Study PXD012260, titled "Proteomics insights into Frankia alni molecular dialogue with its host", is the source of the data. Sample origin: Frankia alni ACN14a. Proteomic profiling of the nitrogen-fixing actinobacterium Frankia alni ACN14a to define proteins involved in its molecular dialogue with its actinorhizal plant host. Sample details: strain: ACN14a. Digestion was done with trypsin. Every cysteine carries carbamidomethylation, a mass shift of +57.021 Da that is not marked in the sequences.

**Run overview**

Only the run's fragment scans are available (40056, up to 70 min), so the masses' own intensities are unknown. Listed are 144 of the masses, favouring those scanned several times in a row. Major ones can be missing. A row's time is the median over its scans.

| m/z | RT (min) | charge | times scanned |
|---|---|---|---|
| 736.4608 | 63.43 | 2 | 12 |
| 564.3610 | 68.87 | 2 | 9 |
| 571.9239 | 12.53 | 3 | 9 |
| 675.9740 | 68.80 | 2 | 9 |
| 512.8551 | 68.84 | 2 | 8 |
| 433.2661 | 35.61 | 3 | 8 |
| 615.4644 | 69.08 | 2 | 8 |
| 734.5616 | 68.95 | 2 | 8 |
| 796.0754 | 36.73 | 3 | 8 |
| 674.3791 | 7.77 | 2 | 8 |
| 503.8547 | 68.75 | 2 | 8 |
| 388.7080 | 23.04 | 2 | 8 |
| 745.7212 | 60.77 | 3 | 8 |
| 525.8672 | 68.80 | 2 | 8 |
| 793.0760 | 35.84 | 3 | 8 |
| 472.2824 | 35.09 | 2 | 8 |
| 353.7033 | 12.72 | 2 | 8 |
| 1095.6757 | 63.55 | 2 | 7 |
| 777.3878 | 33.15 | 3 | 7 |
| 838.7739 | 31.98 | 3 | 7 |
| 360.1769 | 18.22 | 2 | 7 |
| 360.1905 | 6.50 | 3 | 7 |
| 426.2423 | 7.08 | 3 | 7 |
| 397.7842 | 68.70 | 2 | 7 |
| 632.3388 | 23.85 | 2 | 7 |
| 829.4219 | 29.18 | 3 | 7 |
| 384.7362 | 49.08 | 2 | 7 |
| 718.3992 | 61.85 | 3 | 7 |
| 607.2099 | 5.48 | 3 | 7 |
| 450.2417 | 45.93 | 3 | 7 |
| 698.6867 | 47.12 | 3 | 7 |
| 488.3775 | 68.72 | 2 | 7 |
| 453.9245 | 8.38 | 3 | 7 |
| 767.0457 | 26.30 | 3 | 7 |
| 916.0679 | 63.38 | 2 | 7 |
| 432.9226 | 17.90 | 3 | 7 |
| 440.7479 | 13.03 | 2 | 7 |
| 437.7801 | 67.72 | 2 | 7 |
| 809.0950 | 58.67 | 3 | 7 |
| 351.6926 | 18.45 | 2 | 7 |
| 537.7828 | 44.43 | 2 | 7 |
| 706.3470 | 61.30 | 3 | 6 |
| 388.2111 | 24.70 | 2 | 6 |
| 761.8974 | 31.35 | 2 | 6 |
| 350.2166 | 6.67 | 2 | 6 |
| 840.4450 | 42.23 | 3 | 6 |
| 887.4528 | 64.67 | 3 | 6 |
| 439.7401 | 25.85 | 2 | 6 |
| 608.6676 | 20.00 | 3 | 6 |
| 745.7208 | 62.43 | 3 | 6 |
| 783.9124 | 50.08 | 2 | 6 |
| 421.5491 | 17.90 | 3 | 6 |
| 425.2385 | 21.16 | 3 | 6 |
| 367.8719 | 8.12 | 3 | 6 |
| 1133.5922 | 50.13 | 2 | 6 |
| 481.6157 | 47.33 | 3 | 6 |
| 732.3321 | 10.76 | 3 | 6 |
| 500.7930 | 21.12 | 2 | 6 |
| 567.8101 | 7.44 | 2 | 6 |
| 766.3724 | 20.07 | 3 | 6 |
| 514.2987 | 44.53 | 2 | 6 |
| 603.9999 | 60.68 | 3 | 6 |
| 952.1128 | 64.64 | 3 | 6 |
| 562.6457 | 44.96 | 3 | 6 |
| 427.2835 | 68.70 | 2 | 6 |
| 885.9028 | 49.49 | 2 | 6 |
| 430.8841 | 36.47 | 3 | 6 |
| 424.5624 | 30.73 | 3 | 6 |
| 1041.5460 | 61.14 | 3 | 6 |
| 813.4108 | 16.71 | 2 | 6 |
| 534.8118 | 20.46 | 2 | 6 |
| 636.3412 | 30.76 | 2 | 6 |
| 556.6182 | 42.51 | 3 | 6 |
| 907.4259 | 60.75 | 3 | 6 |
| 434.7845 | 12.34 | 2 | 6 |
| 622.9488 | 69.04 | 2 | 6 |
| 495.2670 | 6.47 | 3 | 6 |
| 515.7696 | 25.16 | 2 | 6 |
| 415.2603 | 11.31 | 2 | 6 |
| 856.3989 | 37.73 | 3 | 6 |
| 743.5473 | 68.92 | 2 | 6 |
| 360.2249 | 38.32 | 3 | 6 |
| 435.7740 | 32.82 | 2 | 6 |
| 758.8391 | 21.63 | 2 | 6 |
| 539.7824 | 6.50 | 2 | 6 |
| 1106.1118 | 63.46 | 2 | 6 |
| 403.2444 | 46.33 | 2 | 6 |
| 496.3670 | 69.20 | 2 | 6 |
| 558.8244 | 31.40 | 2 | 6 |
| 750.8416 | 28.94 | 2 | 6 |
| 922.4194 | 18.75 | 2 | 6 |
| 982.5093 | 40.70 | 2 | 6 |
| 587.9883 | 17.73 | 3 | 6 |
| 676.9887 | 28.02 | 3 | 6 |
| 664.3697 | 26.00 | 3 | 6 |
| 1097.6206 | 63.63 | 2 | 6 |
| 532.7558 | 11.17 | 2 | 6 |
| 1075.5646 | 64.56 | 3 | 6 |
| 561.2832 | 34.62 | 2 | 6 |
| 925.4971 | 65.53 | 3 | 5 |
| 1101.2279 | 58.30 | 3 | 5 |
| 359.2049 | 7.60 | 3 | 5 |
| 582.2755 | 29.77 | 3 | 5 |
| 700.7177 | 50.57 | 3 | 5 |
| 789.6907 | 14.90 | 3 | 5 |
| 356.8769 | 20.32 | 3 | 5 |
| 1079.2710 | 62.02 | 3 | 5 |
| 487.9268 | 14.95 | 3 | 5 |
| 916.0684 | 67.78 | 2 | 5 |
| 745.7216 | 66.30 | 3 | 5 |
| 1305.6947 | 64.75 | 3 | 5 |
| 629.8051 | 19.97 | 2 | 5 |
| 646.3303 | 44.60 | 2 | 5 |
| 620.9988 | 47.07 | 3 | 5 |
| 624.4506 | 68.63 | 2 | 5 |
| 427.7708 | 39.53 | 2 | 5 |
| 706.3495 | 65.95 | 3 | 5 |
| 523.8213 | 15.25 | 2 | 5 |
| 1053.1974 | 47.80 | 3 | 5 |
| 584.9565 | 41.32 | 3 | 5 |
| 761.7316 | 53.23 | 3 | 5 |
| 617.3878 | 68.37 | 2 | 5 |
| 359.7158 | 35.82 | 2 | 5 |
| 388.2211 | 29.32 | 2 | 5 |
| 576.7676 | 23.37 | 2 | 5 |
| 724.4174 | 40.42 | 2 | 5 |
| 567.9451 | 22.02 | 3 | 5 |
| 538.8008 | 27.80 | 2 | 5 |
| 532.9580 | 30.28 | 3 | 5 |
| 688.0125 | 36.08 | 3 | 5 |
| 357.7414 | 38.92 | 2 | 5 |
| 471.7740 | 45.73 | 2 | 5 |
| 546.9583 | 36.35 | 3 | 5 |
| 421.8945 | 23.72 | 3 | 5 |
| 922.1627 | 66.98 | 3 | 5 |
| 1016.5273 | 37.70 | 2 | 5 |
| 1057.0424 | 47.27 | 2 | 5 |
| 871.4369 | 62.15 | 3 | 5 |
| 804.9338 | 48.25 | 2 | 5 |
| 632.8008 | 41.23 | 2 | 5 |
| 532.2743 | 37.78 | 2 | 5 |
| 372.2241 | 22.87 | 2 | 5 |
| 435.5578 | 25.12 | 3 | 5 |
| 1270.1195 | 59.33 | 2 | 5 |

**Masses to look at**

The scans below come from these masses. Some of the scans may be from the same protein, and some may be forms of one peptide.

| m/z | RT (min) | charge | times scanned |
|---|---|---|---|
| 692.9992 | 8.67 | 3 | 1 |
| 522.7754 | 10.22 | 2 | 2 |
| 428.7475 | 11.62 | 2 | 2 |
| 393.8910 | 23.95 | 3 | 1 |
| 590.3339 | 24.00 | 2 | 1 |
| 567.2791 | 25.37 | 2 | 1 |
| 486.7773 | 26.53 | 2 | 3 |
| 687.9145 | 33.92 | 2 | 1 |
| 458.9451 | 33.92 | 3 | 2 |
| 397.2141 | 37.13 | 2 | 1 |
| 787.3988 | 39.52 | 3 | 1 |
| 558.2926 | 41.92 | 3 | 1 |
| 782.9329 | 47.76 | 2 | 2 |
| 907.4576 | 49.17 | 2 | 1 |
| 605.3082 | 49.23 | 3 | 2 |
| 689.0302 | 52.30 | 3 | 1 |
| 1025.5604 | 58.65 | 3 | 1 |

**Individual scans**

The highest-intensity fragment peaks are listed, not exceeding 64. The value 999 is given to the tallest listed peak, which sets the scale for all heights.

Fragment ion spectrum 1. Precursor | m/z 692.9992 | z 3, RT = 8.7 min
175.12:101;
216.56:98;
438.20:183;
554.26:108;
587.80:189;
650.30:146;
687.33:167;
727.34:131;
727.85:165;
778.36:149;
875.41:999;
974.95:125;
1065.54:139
Peak annotations: 175.12 y1+, 438.20 y7++, 554.26 y4+, 650.30 y16+++, 687.33 p-NH3+++, 727.34 y12++, 727.85 y12++ 13C, 778.36 y6+, 875.41 y7+, 974.95 y16++, 1065.54 b9+
Putative IDs:
#1 KTQEHLAEQHPSHEYSR [probable]
From: DUF1059 domain-containing protein (FRAAL4207, Q0RI23)

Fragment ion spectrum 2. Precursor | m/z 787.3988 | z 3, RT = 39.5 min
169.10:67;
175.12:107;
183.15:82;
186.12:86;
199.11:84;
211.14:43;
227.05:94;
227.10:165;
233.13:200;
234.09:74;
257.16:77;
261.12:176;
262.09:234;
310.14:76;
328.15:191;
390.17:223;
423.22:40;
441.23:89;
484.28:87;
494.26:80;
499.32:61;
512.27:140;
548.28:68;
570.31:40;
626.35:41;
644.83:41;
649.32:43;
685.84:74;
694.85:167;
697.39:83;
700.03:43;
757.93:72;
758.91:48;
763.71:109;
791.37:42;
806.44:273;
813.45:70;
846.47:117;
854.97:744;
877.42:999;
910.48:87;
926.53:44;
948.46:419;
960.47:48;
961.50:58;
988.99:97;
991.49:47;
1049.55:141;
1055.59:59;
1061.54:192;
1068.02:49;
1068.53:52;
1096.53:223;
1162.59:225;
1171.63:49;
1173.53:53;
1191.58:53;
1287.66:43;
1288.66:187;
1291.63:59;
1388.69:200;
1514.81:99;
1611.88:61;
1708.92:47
Peak annotations: 234.09 a2+, 262.09 b2+, 390.17 int PYE, 499.32 y5+, 700.03 y19+++, 806.44 y15++, 813.45 y8+, 846.47 y16-NH3++, 854.97 y16++, 910.48 y17-H2O++, 926.53 y9+, 1049.55 y19++, 1055.59 y10+, 1514.81 y14+, 1611.88 y15+, 1708.92 y16+
Putative IDs:
#1 TCPYEPPPAYKEIGQEGPVVK picked at isotope +1 [probable]
From: Cytochrome P450-SU1 (P450-CVA1) (CYP105A1) (FRAAL4085, Q0RIE2)

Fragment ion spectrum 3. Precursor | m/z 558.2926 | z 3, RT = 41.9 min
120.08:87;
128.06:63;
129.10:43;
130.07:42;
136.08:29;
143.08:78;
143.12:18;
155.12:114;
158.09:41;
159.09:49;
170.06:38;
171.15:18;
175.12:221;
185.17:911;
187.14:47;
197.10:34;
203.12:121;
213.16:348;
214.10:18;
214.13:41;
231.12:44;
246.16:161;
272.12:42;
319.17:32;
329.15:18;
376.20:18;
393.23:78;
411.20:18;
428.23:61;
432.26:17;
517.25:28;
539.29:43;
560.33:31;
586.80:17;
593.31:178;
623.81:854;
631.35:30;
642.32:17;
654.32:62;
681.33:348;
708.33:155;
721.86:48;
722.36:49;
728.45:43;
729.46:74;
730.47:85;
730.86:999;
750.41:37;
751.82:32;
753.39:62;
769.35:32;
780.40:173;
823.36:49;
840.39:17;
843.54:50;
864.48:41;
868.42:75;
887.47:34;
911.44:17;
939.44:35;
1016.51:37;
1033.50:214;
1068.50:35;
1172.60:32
Peak annotations: 120.08 imm F, 158.09 y1-NH3+, 175.12 y1+, 185.17 a2+, 213.16 b2+, 214.13 int GR, 246.16 y2+, 272.12 int VDG, 329.15 int DGR, 376.20 y3-NH3+, 393.23 y3+, 428.23 int VDGR, 517.25 y9++, 593.31 y5+, 623.81 y11++, 681.33 y12++, 708.33 y6+, 721.86 y13-H2O++, 722.36 y13-H2O++ 13C, 730.86 y13++, 780.40 y14++, 823.36 y7+, 1033.50 y9+
Putative IDs:
#1 LVVDGRPIDDAEFAR [secure]
From: tetrahydrofolate synthase (folC, Q0RPH0)

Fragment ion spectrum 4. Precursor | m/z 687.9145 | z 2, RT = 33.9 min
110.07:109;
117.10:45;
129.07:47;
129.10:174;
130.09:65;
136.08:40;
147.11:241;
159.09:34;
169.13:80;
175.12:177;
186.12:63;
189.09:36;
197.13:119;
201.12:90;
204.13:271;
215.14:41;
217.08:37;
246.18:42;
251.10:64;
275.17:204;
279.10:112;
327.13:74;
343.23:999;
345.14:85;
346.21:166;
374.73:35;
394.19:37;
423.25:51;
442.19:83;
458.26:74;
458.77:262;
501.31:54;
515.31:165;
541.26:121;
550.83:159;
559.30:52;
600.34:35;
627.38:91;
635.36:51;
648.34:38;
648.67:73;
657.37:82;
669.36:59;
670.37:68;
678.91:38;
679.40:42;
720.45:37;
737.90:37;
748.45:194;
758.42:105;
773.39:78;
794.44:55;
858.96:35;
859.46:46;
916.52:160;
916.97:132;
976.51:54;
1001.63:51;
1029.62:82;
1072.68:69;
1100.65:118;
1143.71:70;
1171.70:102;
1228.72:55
Peak annotations: 110.07 imm H, 129.10 y1-H2O+, 130.09 y1-NH3+, 147.11 y1+, 186.12 y2-H2O+, 204.13 y2+, 275.17 y3+, 346.21 y4+, 374.73 b6++, 423.25 b7++, 458.77 b8++, 515.31 b9++, 550.83 b10++, 627.38 y7+, 635.36 b5+, 678.91 p-H2O++, 679.40 p-NH3++, 720.45 a6+, 748.45 b6+, 1001.63 a9+, 1029.62 b9+, 1100.65 b10+, 1171.70 b11+, 1228.72 b12+
Putative IDs:
#1 HRELVLPALAAGK [secure]
From: Oxidoreductase (FRAAL3015, Q0RLE5)

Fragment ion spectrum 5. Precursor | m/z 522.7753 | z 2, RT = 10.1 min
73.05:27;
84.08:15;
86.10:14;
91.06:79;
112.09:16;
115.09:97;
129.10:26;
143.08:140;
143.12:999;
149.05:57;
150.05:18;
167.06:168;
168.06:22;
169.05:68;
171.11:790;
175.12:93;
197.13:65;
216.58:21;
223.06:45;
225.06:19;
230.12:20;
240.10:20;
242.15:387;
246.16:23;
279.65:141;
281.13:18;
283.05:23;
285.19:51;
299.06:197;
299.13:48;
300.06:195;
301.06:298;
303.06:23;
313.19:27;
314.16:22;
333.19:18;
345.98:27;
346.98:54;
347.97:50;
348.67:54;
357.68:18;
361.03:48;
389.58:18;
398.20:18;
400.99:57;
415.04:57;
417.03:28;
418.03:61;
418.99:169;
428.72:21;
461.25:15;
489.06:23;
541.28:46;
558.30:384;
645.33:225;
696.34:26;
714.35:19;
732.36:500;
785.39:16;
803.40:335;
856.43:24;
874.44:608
Peak annotations: 112.09 imm R-NH3, 115.09 int AA-CO, 143.08 int AA, 143.12 a2+, 171.11 b2+, 175.12 y1+, 230.12 int AAS, 242.15 b3+, 246.16 y2+, 279.65 y5++, 285.19 a4+, 313.19 b4+, 314.16 y6-H2O++, 333.19 y3+, 357.68 y7-H2O++, 461.25 y4+, 541.28 y5-NH3+, 558.30 y5+, 645.33 y6+, 714.35 y7-H2O+, 732.36 y7+, 785.39 y8-H2O+, 803.40 y8+, 856.43 y9-H2O+, 874.44 y9+
Putative IDs:
#1 AVAASSPQSAR [secure]
From: Oxidoreductase (FRAAL3015, Q0RLE5)

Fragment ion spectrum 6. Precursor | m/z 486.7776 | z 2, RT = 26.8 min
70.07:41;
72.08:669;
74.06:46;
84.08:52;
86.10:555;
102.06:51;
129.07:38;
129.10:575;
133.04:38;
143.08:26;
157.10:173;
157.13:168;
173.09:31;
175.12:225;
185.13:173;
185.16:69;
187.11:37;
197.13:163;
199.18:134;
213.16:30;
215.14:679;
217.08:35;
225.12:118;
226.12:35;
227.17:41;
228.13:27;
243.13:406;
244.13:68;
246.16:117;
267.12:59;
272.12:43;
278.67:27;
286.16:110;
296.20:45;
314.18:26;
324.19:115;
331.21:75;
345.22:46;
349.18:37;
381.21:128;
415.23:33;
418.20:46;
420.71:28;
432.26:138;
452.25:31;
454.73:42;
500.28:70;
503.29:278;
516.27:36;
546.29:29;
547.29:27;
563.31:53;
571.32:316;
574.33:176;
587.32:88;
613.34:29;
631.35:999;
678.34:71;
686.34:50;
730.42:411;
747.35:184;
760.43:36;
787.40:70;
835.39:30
Peak annotations: 72.08 imm V, 74.06 imm T, 86.10 imm L/I, 102.06 a1+, 129.07 int GA, 129.10 int VG-CO, 143.08 int AA, 157.10 int VG, 173.09 int AT, 175.12 y1+, 185.16 int LV-CO, 213.16 int LV, 215.14 a2+, 225.12 b2-H2O+, 226.12 int AAT-H2O, 228.13 int VGA, 243.13 b2+, 244.13 int AAT, 278.67 y6-H2O++, 314.18 y3-NH3+, 324.19 b3-H2O+, 331.21 y3+, 381.21 b4-H2O+, 415.23 y4-NH3+, 432.26 y4+, 452.25 b5-H2O+, 503.29 y5+, 574.33 y6+, 613.34 y7-H2O+, 631.35 y7+, 730.42 y8+
Putative IDs:
#1 ELVGAATGVR [secure]
From: Oxidoreductase (FRAAL3015, Q0RLE5)

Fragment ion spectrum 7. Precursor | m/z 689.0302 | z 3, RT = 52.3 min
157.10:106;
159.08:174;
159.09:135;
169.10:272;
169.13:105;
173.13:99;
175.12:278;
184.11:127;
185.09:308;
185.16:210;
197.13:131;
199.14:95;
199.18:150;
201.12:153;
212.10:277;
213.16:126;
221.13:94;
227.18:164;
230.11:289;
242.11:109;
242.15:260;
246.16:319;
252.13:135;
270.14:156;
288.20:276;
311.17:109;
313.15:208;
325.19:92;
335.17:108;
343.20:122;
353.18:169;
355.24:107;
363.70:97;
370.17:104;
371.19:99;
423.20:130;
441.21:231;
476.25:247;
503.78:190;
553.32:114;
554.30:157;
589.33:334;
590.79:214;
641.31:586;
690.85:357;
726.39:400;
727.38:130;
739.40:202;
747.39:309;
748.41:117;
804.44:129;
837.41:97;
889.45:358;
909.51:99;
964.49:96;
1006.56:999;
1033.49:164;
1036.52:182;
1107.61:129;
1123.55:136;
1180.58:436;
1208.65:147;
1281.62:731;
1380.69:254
Peak annotations: 159.08 int GT, 173.13 int VT-CO, 175.12 y1+, 185.16 int LV-CO, 199.18 int IL-CO, 201.12 int VT, 212.10 b3-H2O+, 213.16 int LV, 227.18 int IL, 230.11 b3+, 242.15 int GAI, 246.16 y2+, 313.15 b4-H2O+, 343.20 int TGAI, 355.24 int GAIL, 363.70 y6++, 370.17 b5-H2O+, 441.21 b6-H2O+, 476.25 y4+, 589.33 y5+, 590.79 y10++, 641.31 y11++, 690.85 y12++, 726.39 y6+, 747.39 y13++, 889.45 y7+, 1036.52 y8+, 1123.55 y9+, 1180.58 y10+, 1281.62 y11+, 1380.69 y12+
Putative IDs:
#1 AGTTGAILVTGSFYHLTEAR [secure]
From: tetrahydrofolate synthase (folC, Q0RPH0)

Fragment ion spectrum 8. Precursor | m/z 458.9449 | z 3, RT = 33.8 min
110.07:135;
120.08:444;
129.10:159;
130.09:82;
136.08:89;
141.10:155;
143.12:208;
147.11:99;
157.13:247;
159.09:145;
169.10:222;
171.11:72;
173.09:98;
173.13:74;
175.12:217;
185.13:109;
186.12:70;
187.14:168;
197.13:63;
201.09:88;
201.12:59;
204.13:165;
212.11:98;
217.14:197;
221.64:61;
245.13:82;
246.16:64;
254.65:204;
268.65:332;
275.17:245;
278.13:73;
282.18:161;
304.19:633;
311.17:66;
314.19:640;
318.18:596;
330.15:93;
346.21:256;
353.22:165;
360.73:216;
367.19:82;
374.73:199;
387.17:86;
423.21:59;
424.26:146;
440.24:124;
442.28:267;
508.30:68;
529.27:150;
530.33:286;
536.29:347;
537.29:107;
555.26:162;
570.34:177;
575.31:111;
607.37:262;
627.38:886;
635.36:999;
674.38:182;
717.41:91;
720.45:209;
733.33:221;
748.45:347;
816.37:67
The same neutral mass as scan 4, in a different charge state and at about the same time. Shared peaks include that scan's b5+, b6+, b6++, y1+, y2+, y3+, y4+ and y7+.
Peak annotations: 110.07 imm H, 129.10 y1-H2O+, 130.09 y1-NH3+, 141.10 int PA-CO, 147.11 y1+, 157.13 int AL-CO, 169.10 int PA, 185.13 int AL, 186.12 y2-H2O+, 204.13 y2+, 212.11 b3++, 268.65 b4++, 275.17 y3+, 282.18 int LPA, 314.19 y7++, 318.18 b5++, 346.21 y4+, 353.22 int PALA, 374.73 b6++, 423.21 b3+, 424.26 int PALAA, 508.30 a4+, 530.33 y6+, 536.29 b4+, 607.37 a5+, 627.38 y7+, 635.36 b5+, 720.45 a6+, 748.45 b6+
Putative IDs:
#1 HRELVLPALAAGK [secure]
From: Oxidoreductase (FRAAL3015, Q0RLE5)

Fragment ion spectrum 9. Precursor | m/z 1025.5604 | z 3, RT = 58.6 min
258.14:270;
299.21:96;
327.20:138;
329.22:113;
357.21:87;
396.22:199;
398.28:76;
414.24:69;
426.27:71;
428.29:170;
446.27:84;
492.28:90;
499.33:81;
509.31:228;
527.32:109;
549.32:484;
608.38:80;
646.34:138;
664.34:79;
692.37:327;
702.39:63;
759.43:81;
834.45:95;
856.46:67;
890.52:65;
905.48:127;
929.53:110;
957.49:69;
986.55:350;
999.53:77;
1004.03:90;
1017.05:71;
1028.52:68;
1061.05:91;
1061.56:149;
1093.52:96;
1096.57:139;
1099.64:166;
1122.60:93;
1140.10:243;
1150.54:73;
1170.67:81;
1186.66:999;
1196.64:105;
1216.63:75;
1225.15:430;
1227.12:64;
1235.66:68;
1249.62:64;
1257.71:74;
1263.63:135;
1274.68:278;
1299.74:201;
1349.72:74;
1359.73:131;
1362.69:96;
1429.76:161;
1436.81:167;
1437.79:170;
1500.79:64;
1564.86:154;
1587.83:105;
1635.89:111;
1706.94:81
Peak annotations: 258.14 b3+, 327.20 int GVGI, 329.22 a4+, 357.21 b4+, 396.22 b5-H2O+, 414.24 b5+, 499.33 a6+, 509.31 b6-H2O+, 527.32 b6+, 549.32 y5+, 608.38 b7-H2O+, 646.34 y6-H2O+, 664.34 y6+, 834.45 y8+, 905.48 y9+, 1004.03 y21++, 1061.05 y22++, 1061.56 y22++ 13C, 1096.57 y23++, 1140.10 y24++, 1186.66 y12+, 1196.64 y25++, 1216.63 y26-NH3++, 1225.15 y26++, 1274.68 y27++, 1299.74 y13+, 1359.73 y29++, 1436.81 y14+, 1437.79 y31++, 1564.86 y16+, 1635.89 y17+, 1706.94 y18+
Putative IDs:
#1 TVGVGIVGLSANGGWAAGAHLPALAAVDGFAVR [secure]
From: Oxidoreductase (FRAAL3015, Q0RLE5)
Looks chimeric with: EVETKEQIASTASISAGDSAIGGLIAEALDK (3+, m/z 1025.53): 759.43 y7+, 929.53 y9+, 957.49 b8+, 986.55 y10+, 1028.52 b9+, 1099.64 y11+, 1170.67 y12+, 1257.71 y13+, 1429.76 y15+, 1500.79 y16+, 1587.83 y17+

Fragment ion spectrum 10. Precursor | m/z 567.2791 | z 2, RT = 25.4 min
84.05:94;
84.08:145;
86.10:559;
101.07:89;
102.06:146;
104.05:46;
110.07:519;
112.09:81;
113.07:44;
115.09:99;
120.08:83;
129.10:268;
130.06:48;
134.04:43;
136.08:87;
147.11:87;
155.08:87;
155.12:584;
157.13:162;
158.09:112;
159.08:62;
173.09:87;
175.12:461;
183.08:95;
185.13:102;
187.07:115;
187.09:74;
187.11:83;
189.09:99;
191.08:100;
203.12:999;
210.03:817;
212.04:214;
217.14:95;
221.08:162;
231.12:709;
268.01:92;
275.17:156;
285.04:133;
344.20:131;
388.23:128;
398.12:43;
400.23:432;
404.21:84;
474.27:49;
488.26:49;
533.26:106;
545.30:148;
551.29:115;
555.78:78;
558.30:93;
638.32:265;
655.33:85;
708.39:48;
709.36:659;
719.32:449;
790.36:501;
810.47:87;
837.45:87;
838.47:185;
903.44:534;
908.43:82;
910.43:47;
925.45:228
Peak annotations: 84.05 imm E-H2O, 84.08 imm K-NH3, 86.10 imm L/I, 102.06 imm E, 104.05 imm M, 129.10 y1-H2O+, 147.11 y1+, 187.11 y2-NH3+, 203.12 a2+, 231.12 b2+, 275.17 y3+, 344.20 b3+, 404.21 y4+, 533.26 y5+, 719.32 y7+, 790.36 y8+, 903.44 y9+
Putative IDs:
#1 VMLAGEEEAGK [secure]
From: Cytochrome P450-SU1 (P450-CVA1) (CYP105A1) (FRAAL4085, Q0RIE2)

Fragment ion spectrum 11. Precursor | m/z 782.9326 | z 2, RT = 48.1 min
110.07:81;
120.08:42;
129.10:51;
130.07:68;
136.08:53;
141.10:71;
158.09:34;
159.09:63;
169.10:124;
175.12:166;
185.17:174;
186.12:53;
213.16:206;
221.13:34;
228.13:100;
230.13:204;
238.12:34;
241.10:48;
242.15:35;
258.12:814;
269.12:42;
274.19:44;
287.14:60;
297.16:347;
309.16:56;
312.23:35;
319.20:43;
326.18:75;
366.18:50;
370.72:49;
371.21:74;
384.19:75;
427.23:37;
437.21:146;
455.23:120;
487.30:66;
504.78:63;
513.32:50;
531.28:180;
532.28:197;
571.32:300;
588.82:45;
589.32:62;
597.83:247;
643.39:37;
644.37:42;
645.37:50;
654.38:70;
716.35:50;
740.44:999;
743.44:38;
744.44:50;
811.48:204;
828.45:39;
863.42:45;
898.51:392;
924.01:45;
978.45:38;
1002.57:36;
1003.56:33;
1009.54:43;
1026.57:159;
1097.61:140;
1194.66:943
Peak annotations: 141.10 int PA-CO, 158.09 y1-NH3+, 159.09 imm W, 169.10 int PA, 175.12 y1+, 228.13 int GVA, 230.13 a2+, 242.15 int VAA, 258.12 b2+, 269.12 int AQS-H2O, 274.19 y2+, 287.14 int AQS, 297.16 int PAQ, 370.72 y8++, 371.21 b3+, 384.19 int PAQS, 455.23 int PAQSA, 487.30 y5+, 504.78 y11-H2O++, 588.82 y13-H2O++, 589.32 y13-NH3++, 597.83 y13++, 643.39 y7+, 645.37 y14-H2O++, 654.38 y14++, 740.44 y8+, 811.48 y9+, 898.51 y10+, 1009.54 y11-NH3+, 1026.57 y11+, 1097.61 y12+, 1194.66 y13+
Putative IDs:
#1 WAIPAQSAPGVAAAVR [secure]
From: tetrahydrofolate synthase (folC, Q0RPH0)

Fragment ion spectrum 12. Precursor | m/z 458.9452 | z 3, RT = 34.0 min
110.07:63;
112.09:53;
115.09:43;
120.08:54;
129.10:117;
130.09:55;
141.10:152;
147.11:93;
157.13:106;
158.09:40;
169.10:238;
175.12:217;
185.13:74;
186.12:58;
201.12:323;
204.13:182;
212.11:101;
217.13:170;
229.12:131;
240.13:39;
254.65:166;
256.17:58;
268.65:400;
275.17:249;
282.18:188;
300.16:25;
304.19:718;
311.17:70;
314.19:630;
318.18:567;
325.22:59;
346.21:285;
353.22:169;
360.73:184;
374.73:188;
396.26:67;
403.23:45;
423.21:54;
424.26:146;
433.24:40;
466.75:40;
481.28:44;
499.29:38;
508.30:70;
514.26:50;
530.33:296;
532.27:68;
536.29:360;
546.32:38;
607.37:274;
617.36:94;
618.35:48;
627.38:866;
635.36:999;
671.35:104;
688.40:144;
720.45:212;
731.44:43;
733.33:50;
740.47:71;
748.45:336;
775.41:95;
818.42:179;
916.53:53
Same neutral mass as scan 4, at another charge and at about the same time. The peaks in common include scan 4's b5+, b6+, b6++, y1+, y2+, y3+, y4+ and y7+.
Peak annotations: 110.07 imm H, 112.09 imm R-NH3, 129.10 y1-H2O+, 130.09 y1-NH3+, 141.10 int PA-CO, 147.11 y1+, 157.13 int AL-CO, 169.10 int PA, 185.13 int AL, 186.12 y2-H2O+, 204.13 y2+, 212.11 b3++, 256.17 int ALA, 268.65 b4++, 275.17 y3+, 282.18 int LPA, 314.19 y7++, 318.18 b5++, 346.21 y4+, 353.22 int PALA, 374.73 b6++, 423.21 b3+, 424.26 int PALAA, 481.28 int PALAAG, 508.30 a4+, 530.33 y6+, 536.29 b4+, 607.37 a5+, 627.38 y7+, 635.36 b5+, 720.45 a6+, 740.47 y8+, 748.45 b6+, 916.53 b8+
Putative IDs:
#1 HRELVLPALAAGK [secure]
From: Oxidoreductase (FRAAL3015, Q0RLE5)

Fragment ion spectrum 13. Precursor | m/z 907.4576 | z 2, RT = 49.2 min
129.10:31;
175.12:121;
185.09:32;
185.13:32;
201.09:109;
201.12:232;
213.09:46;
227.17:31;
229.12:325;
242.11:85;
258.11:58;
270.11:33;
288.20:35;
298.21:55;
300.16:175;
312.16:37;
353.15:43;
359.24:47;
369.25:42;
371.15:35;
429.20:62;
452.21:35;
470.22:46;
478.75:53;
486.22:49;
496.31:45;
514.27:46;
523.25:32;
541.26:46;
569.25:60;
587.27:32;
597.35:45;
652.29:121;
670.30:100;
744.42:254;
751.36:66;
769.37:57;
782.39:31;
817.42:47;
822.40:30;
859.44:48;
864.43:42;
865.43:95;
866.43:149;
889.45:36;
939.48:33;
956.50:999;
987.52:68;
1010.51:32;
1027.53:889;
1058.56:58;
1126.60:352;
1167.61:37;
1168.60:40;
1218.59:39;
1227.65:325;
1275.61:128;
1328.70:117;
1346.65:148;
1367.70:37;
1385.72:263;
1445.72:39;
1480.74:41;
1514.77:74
Peak annotations: 175.12 y1+, 185.09 int PD-CO, 185.13 int LA, 201.09 int AE, 201.12 a2+, 213.09 int PD, 229.12 b2+, 258.11 int AEG, 288.20 y2+, 300.16 b3+, 359.24 y3+, 429.20 b4+, 478.75 y8++, 486.22 b5+, 514.27 y9++, 569.25 b6-H2O+, 587.27 b6+, 597.35 y5+, 670.30 b7-H2O+, 744.42 y6+, 769.37 b8-H2O+, 859.44 y7+, 939.48 y8-NH3+, 956.50 y8+, 1010.51 y9-NH3+, 1027.53 y9+, 1126.60 y10+, 1227.65 y11+, 1328.70 y12+, 1367.70 y13-H2O+, 1385.72 y13+, 1514.77 y14+
Putative IDs:
#1 DLAEGTTVAPDFTHALR [secure]
From: Oxidoreductase (FRAAL3015, Q0RLE5)

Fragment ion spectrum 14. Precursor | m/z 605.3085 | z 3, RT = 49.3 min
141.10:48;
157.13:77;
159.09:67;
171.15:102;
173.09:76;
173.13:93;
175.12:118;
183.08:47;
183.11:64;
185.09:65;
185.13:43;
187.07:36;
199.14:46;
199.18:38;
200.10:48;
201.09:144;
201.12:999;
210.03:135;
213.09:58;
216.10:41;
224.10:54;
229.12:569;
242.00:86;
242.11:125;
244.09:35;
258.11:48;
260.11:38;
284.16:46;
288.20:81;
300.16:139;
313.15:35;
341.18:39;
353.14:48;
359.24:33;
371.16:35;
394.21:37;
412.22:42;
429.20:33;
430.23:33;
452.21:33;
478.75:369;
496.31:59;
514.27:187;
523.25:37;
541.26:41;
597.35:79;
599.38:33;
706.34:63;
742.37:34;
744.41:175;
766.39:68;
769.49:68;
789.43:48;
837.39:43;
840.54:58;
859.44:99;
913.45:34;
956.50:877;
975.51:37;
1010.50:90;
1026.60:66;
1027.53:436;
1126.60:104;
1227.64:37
Same neutral mass as scan 13, at another charge and at about the same time. The peaks in common include scan 13's y6+, y7+, y8+, y8++, y9+, y9++, y10+ and y11+.
Peak annotations: 157.13 int LA-CO, 175.12 y1+, 185.09 int PD-CO, 185.13 int LA, 187.07 int EG, 201.12 a2+, 213.09 int PD, 229.12 b2+, 258.11 int AEG, 288.20 y2+, 300.16 b3+, 359.24 y3+, 429.20 b4+, 430.23 y7++, 478.75 y8++, 496.31 y4+, 514.27 y9++, 597.35 y5+, 744.41 y6+, 859.44 y7+, 956.50 y8+, 1010.50 y9-NH3+, 1027.53 y9+, 1126.60 y10+, 1227.64 y11+
Putative IDs:
#1 DLAEGTTVAPDFTHALR [secure]
From: Oxidoreductase (FRAAL3015, Q0RLE5)

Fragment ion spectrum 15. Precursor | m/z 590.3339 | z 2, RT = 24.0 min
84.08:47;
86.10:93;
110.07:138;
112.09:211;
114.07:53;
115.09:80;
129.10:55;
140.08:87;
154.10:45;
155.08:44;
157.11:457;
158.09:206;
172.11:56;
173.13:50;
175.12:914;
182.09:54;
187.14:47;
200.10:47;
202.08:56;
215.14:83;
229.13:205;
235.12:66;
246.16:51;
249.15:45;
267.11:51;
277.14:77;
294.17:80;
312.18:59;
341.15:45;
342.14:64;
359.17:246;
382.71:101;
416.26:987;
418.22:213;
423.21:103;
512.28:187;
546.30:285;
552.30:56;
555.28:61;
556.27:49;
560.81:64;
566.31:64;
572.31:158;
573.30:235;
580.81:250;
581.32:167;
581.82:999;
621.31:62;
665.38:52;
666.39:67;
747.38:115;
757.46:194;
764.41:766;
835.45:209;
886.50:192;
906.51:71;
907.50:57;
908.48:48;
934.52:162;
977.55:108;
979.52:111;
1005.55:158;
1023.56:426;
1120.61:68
Peak annotations: 86.10 imm L/I, 110.07 imm H, 112.09 imm R-NH3, 157.11 y1-H2O+, 158.09 y1-NH3+, 175.12 y1+, 229.13 y2-NH3+, 246.16 y2+, 267.11 int HE, 277.14 b2-NH3+, 294.17 b2+, 382.71 b6++, 416.26 y4+, 418.22 b7++, 423.21 b3+, 512.28 y9++, 581.32 p-H2O++, 581.82 p-NH3++, 747.38 b6-NH3+, 757.46 y7+, 764.41 b6+, 835.45 b7+, 886.50 y8+, 906.51 a8+, 934.52 b8+, 977.55 a9+, 1005.55 b9+, 1023.56 y9+
Putative IDs:
#1 RHELLDAVAR [secure]
From: Oxidoreductase (FRAAL3015, Q0RLE5)

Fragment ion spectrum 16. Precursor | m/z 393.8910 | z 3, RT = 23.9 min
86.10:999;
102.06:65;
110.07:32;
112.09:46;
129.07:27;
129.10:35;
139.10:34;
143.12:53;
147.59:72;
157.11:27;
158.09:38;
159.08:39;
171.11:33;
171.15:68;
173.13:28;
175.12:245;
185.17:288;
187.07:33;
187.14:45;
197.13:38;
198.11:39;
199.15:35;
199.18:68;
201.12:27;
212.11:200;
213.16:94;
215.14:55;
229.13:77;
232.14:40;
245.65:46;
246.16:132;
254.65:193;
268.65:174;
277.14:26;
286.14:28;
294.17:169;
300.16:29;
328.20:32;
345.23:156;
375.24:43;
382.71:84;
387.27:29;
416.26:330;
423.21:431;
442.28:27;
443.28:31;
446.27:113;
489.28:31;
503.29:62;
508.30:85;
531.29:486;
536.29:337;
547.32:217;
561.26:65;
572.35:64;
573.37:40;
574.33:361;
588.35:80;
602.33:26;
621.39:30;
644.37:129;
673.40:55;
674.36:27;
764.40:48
Same neutral mass as scan 15, at another charge and at about the same time. Recurring here: scan 15's b2+, b3+, b6+, b6++, y1+, y2+ and y4+.
Peak annotations: 86.10 imm L/I, 102.06 imm E, 110.07 imm H, 112.09 imm R-NH3, 143.12 int AV-CO, 147.59 b2++, 157.11 y1-H2O+, 158.09 y1-NH3+, 159.08 int DA-CO, 171.11 int AV, 175.12 y1+, 187.07 int DA, 212.11 b3++, 229.13 y2-NH3+, 246.16 y2+, 268.65 b4++, 277.14 b2-NH3+, 286.14 int DAV, 294.17 b2+, 300.16 int LDA, 328.20 y3-NH3+, 345.23 y3+, 382.71 b6++, 416.26 y4+, 423.21 b3+, 508.30 a4+, 531.29 y5+, 536.29 b4+, 644.37 y6+, 764.40 b6+
Putative IDs:
#1 RHELLDAVAR [secure]
From: Oxidoreductase (FRAAL3015, Q0RLE5)

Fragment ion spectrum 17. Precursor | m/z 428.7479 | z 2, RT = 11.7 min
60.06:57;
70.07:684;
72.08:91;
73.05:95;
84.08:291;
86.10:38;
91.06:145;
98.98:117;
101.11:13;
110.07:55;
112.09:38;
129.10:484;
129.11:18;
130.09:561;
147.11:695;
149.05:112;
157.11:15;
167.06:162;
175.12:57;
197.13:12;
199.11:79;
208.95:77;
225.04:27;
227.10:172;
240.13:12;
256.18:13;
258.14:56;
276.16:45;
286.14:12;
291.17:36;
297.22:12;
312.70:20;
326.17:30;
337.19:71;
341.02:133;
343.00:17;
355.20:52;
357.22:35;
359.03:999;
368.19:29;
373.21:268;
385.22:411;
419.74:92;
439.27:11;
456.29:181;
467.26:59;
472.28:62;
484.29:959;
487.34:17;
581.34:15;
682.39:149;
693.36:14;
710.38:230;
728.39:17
Peak annotations: 70.07 imm P, 72.08 imm V, 84.08 imm K-NH3, 101.11 imm K, 112.09 imm R-NH3, 129.10 y1-H2O+, 129.11 a1+, 130.09 y1-NH3+, 147.11 y1+, 197.13 int VP, 199.11 int PE-CO, 227.10 int PE, 256.18 b2+, 258.14 y2-H2O+, 276.16 y2+, 291.17 b5++, 326.17 int EVP, 355.20 y3-H2O+, 357.22 a3+, 368.19 b3-NH3+, 373.21 y3+, 385.22 b3+, 419.74 p-H2O++, 456.29 a4+, 467.26 b4-NH3+, 472.28 y4+, 484.29 b4+, 581.34 b5+, 682.39 a6+, 710.38 b6+
Putative IDs:
#1 RVEVPEK [secure]
From: Oxidoreductase (FRAAL3015, Q0RLE5)

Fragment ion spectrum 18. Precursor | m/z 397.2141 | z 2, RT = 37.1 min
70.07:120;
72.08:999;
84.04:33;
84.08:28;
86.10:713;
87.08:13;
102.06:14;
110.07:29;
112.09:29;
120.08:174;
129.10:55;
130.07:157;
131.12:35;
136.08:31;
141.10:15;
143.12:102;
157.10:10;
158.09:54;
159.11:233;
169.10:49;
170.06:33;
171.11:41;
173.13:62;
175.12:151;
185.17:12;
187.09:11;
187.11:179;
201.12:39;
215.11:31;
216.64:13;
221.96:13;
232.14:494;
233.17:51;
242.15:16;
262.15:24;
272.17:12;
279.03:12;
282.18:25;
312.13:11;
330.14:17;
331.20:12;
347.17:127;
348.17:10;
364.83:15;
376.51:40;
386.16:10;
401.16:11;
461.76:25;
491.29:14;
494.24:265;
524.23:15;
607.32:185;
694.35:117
Peak annotations: 72.08 imm V, 86.10 imm L/I, 112.09 imm R-NH3, 120.08 imm F, 158.09 y1-NH3+, 159.11 a2+, 169.10 b2-H2O+, 173.13 int SL-CO, 175.12 y1+, 187.11 b2+, 201.12 int SL, 215.11 y2-NH3+, 232.14 y2+, 282.18 b3-H2O+, 330.14 y3-NH3+, 347.17 y3+, 494.24 y4+, 607.32 y5+, 694.35 y6+
Putative IDs:
#1 VSLFDGR [secure]
From: Cytochrome P450-SU1 (P450-CVA1) (CYP105A1) (FRAAL4085, Q0RIE2)

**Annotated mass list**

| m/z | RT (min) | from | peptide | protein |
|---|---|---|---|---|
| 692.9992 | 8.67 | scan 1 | KTQEHLAEQHPSHEYSR | DUF1059 domain-containing protein (Q0RI23) |
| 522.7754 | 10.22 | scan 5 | AVAASSPQSAR | Oxidoreductase (Q0RLE5) |
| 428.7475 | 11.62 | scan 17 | RVEVPEK | Oxidoreductase (Q0RLE5) |
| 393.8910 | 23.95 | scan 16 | RHELLDAVAR | Oxidoreductase (Q0RLE5) |
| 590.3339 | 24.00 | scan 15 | RHELLDAVAR | Oxidoreductase (Q0RLE5) |
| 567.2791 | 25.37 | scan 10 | VMLAGEEEAGK | Cytochrome P450-SU1 (P450-CVA1) (CYP105A1) (Q0RIE2) |
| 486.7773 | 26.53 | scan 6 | ELVGAATGVR | Oxidoreductase (Q0RLE5) |
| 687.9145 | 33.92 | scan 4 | HRELVLPALAAGK | Oxidoreductase (Q0RLE5) |
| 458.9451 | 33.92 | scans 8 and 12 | HRELVLPALAAGK | Oxidoreductase (Q0RLE5) |
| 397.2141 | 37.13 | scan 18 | VSLFDGR | Cytochrome P450-SU1 (P450-CVA1) (CYP105A1) (Q0RIE2) |
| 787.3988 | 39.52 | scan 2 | TCPYEPPPAYKEIGQEGPVVK picked at isotope +1 | Cytochrome P450-SU1 (P450-CVA1) (CYP105A1) (Q0RIE2) |
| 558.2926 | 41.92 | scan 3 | LVVDGRPIDDAEFAR | folC |
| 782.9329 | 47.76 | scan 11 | WAIPAQSAPGVAAAVR | folC |
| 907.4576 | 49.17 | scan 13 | DLAEGTTVAPDFTHALR | Oxidoreductase (Q0RLE5) |
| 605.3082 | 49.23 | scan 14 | DLAEGTTVAPDFTHALR | Oxidoreductase (Q0RLE5) |
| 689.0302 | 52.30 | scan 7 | AGTTGAILVTGSFYHLTEAR | folC |
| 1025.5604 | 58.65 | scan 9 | TVGVGIVGLSANGGWAAGAHLPALAAVDGFAVR | Oxidoreductase (Q0RLE5) |

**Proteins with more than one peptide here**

- Scans 2, 10 and 18: 3 peptides of Cytochrome P450-SU1 (P450-CVA1) (CYP105A1) (FRAAL4085, Q0RIE2). These scans cover residues 12-39 and 170-180 of its 395 residues.
- Scans 3, 7 and 11: 3 peptides of tetrahydrofolate synthase (folC, Q0RPH0). These scans cover residues 93-107, 385-400 and 406-425 of its 430 residues.
- Scans 4, 5, 6, 8, 9, 12, 13, 14, 15, 16 and 17: 7 peptides of Oxidoreductase (FRAAL3015, Q0RLE5). These scans cover residues 18-61, 97-109, 126-135, 340-366 and 373-379 of its 379 residues.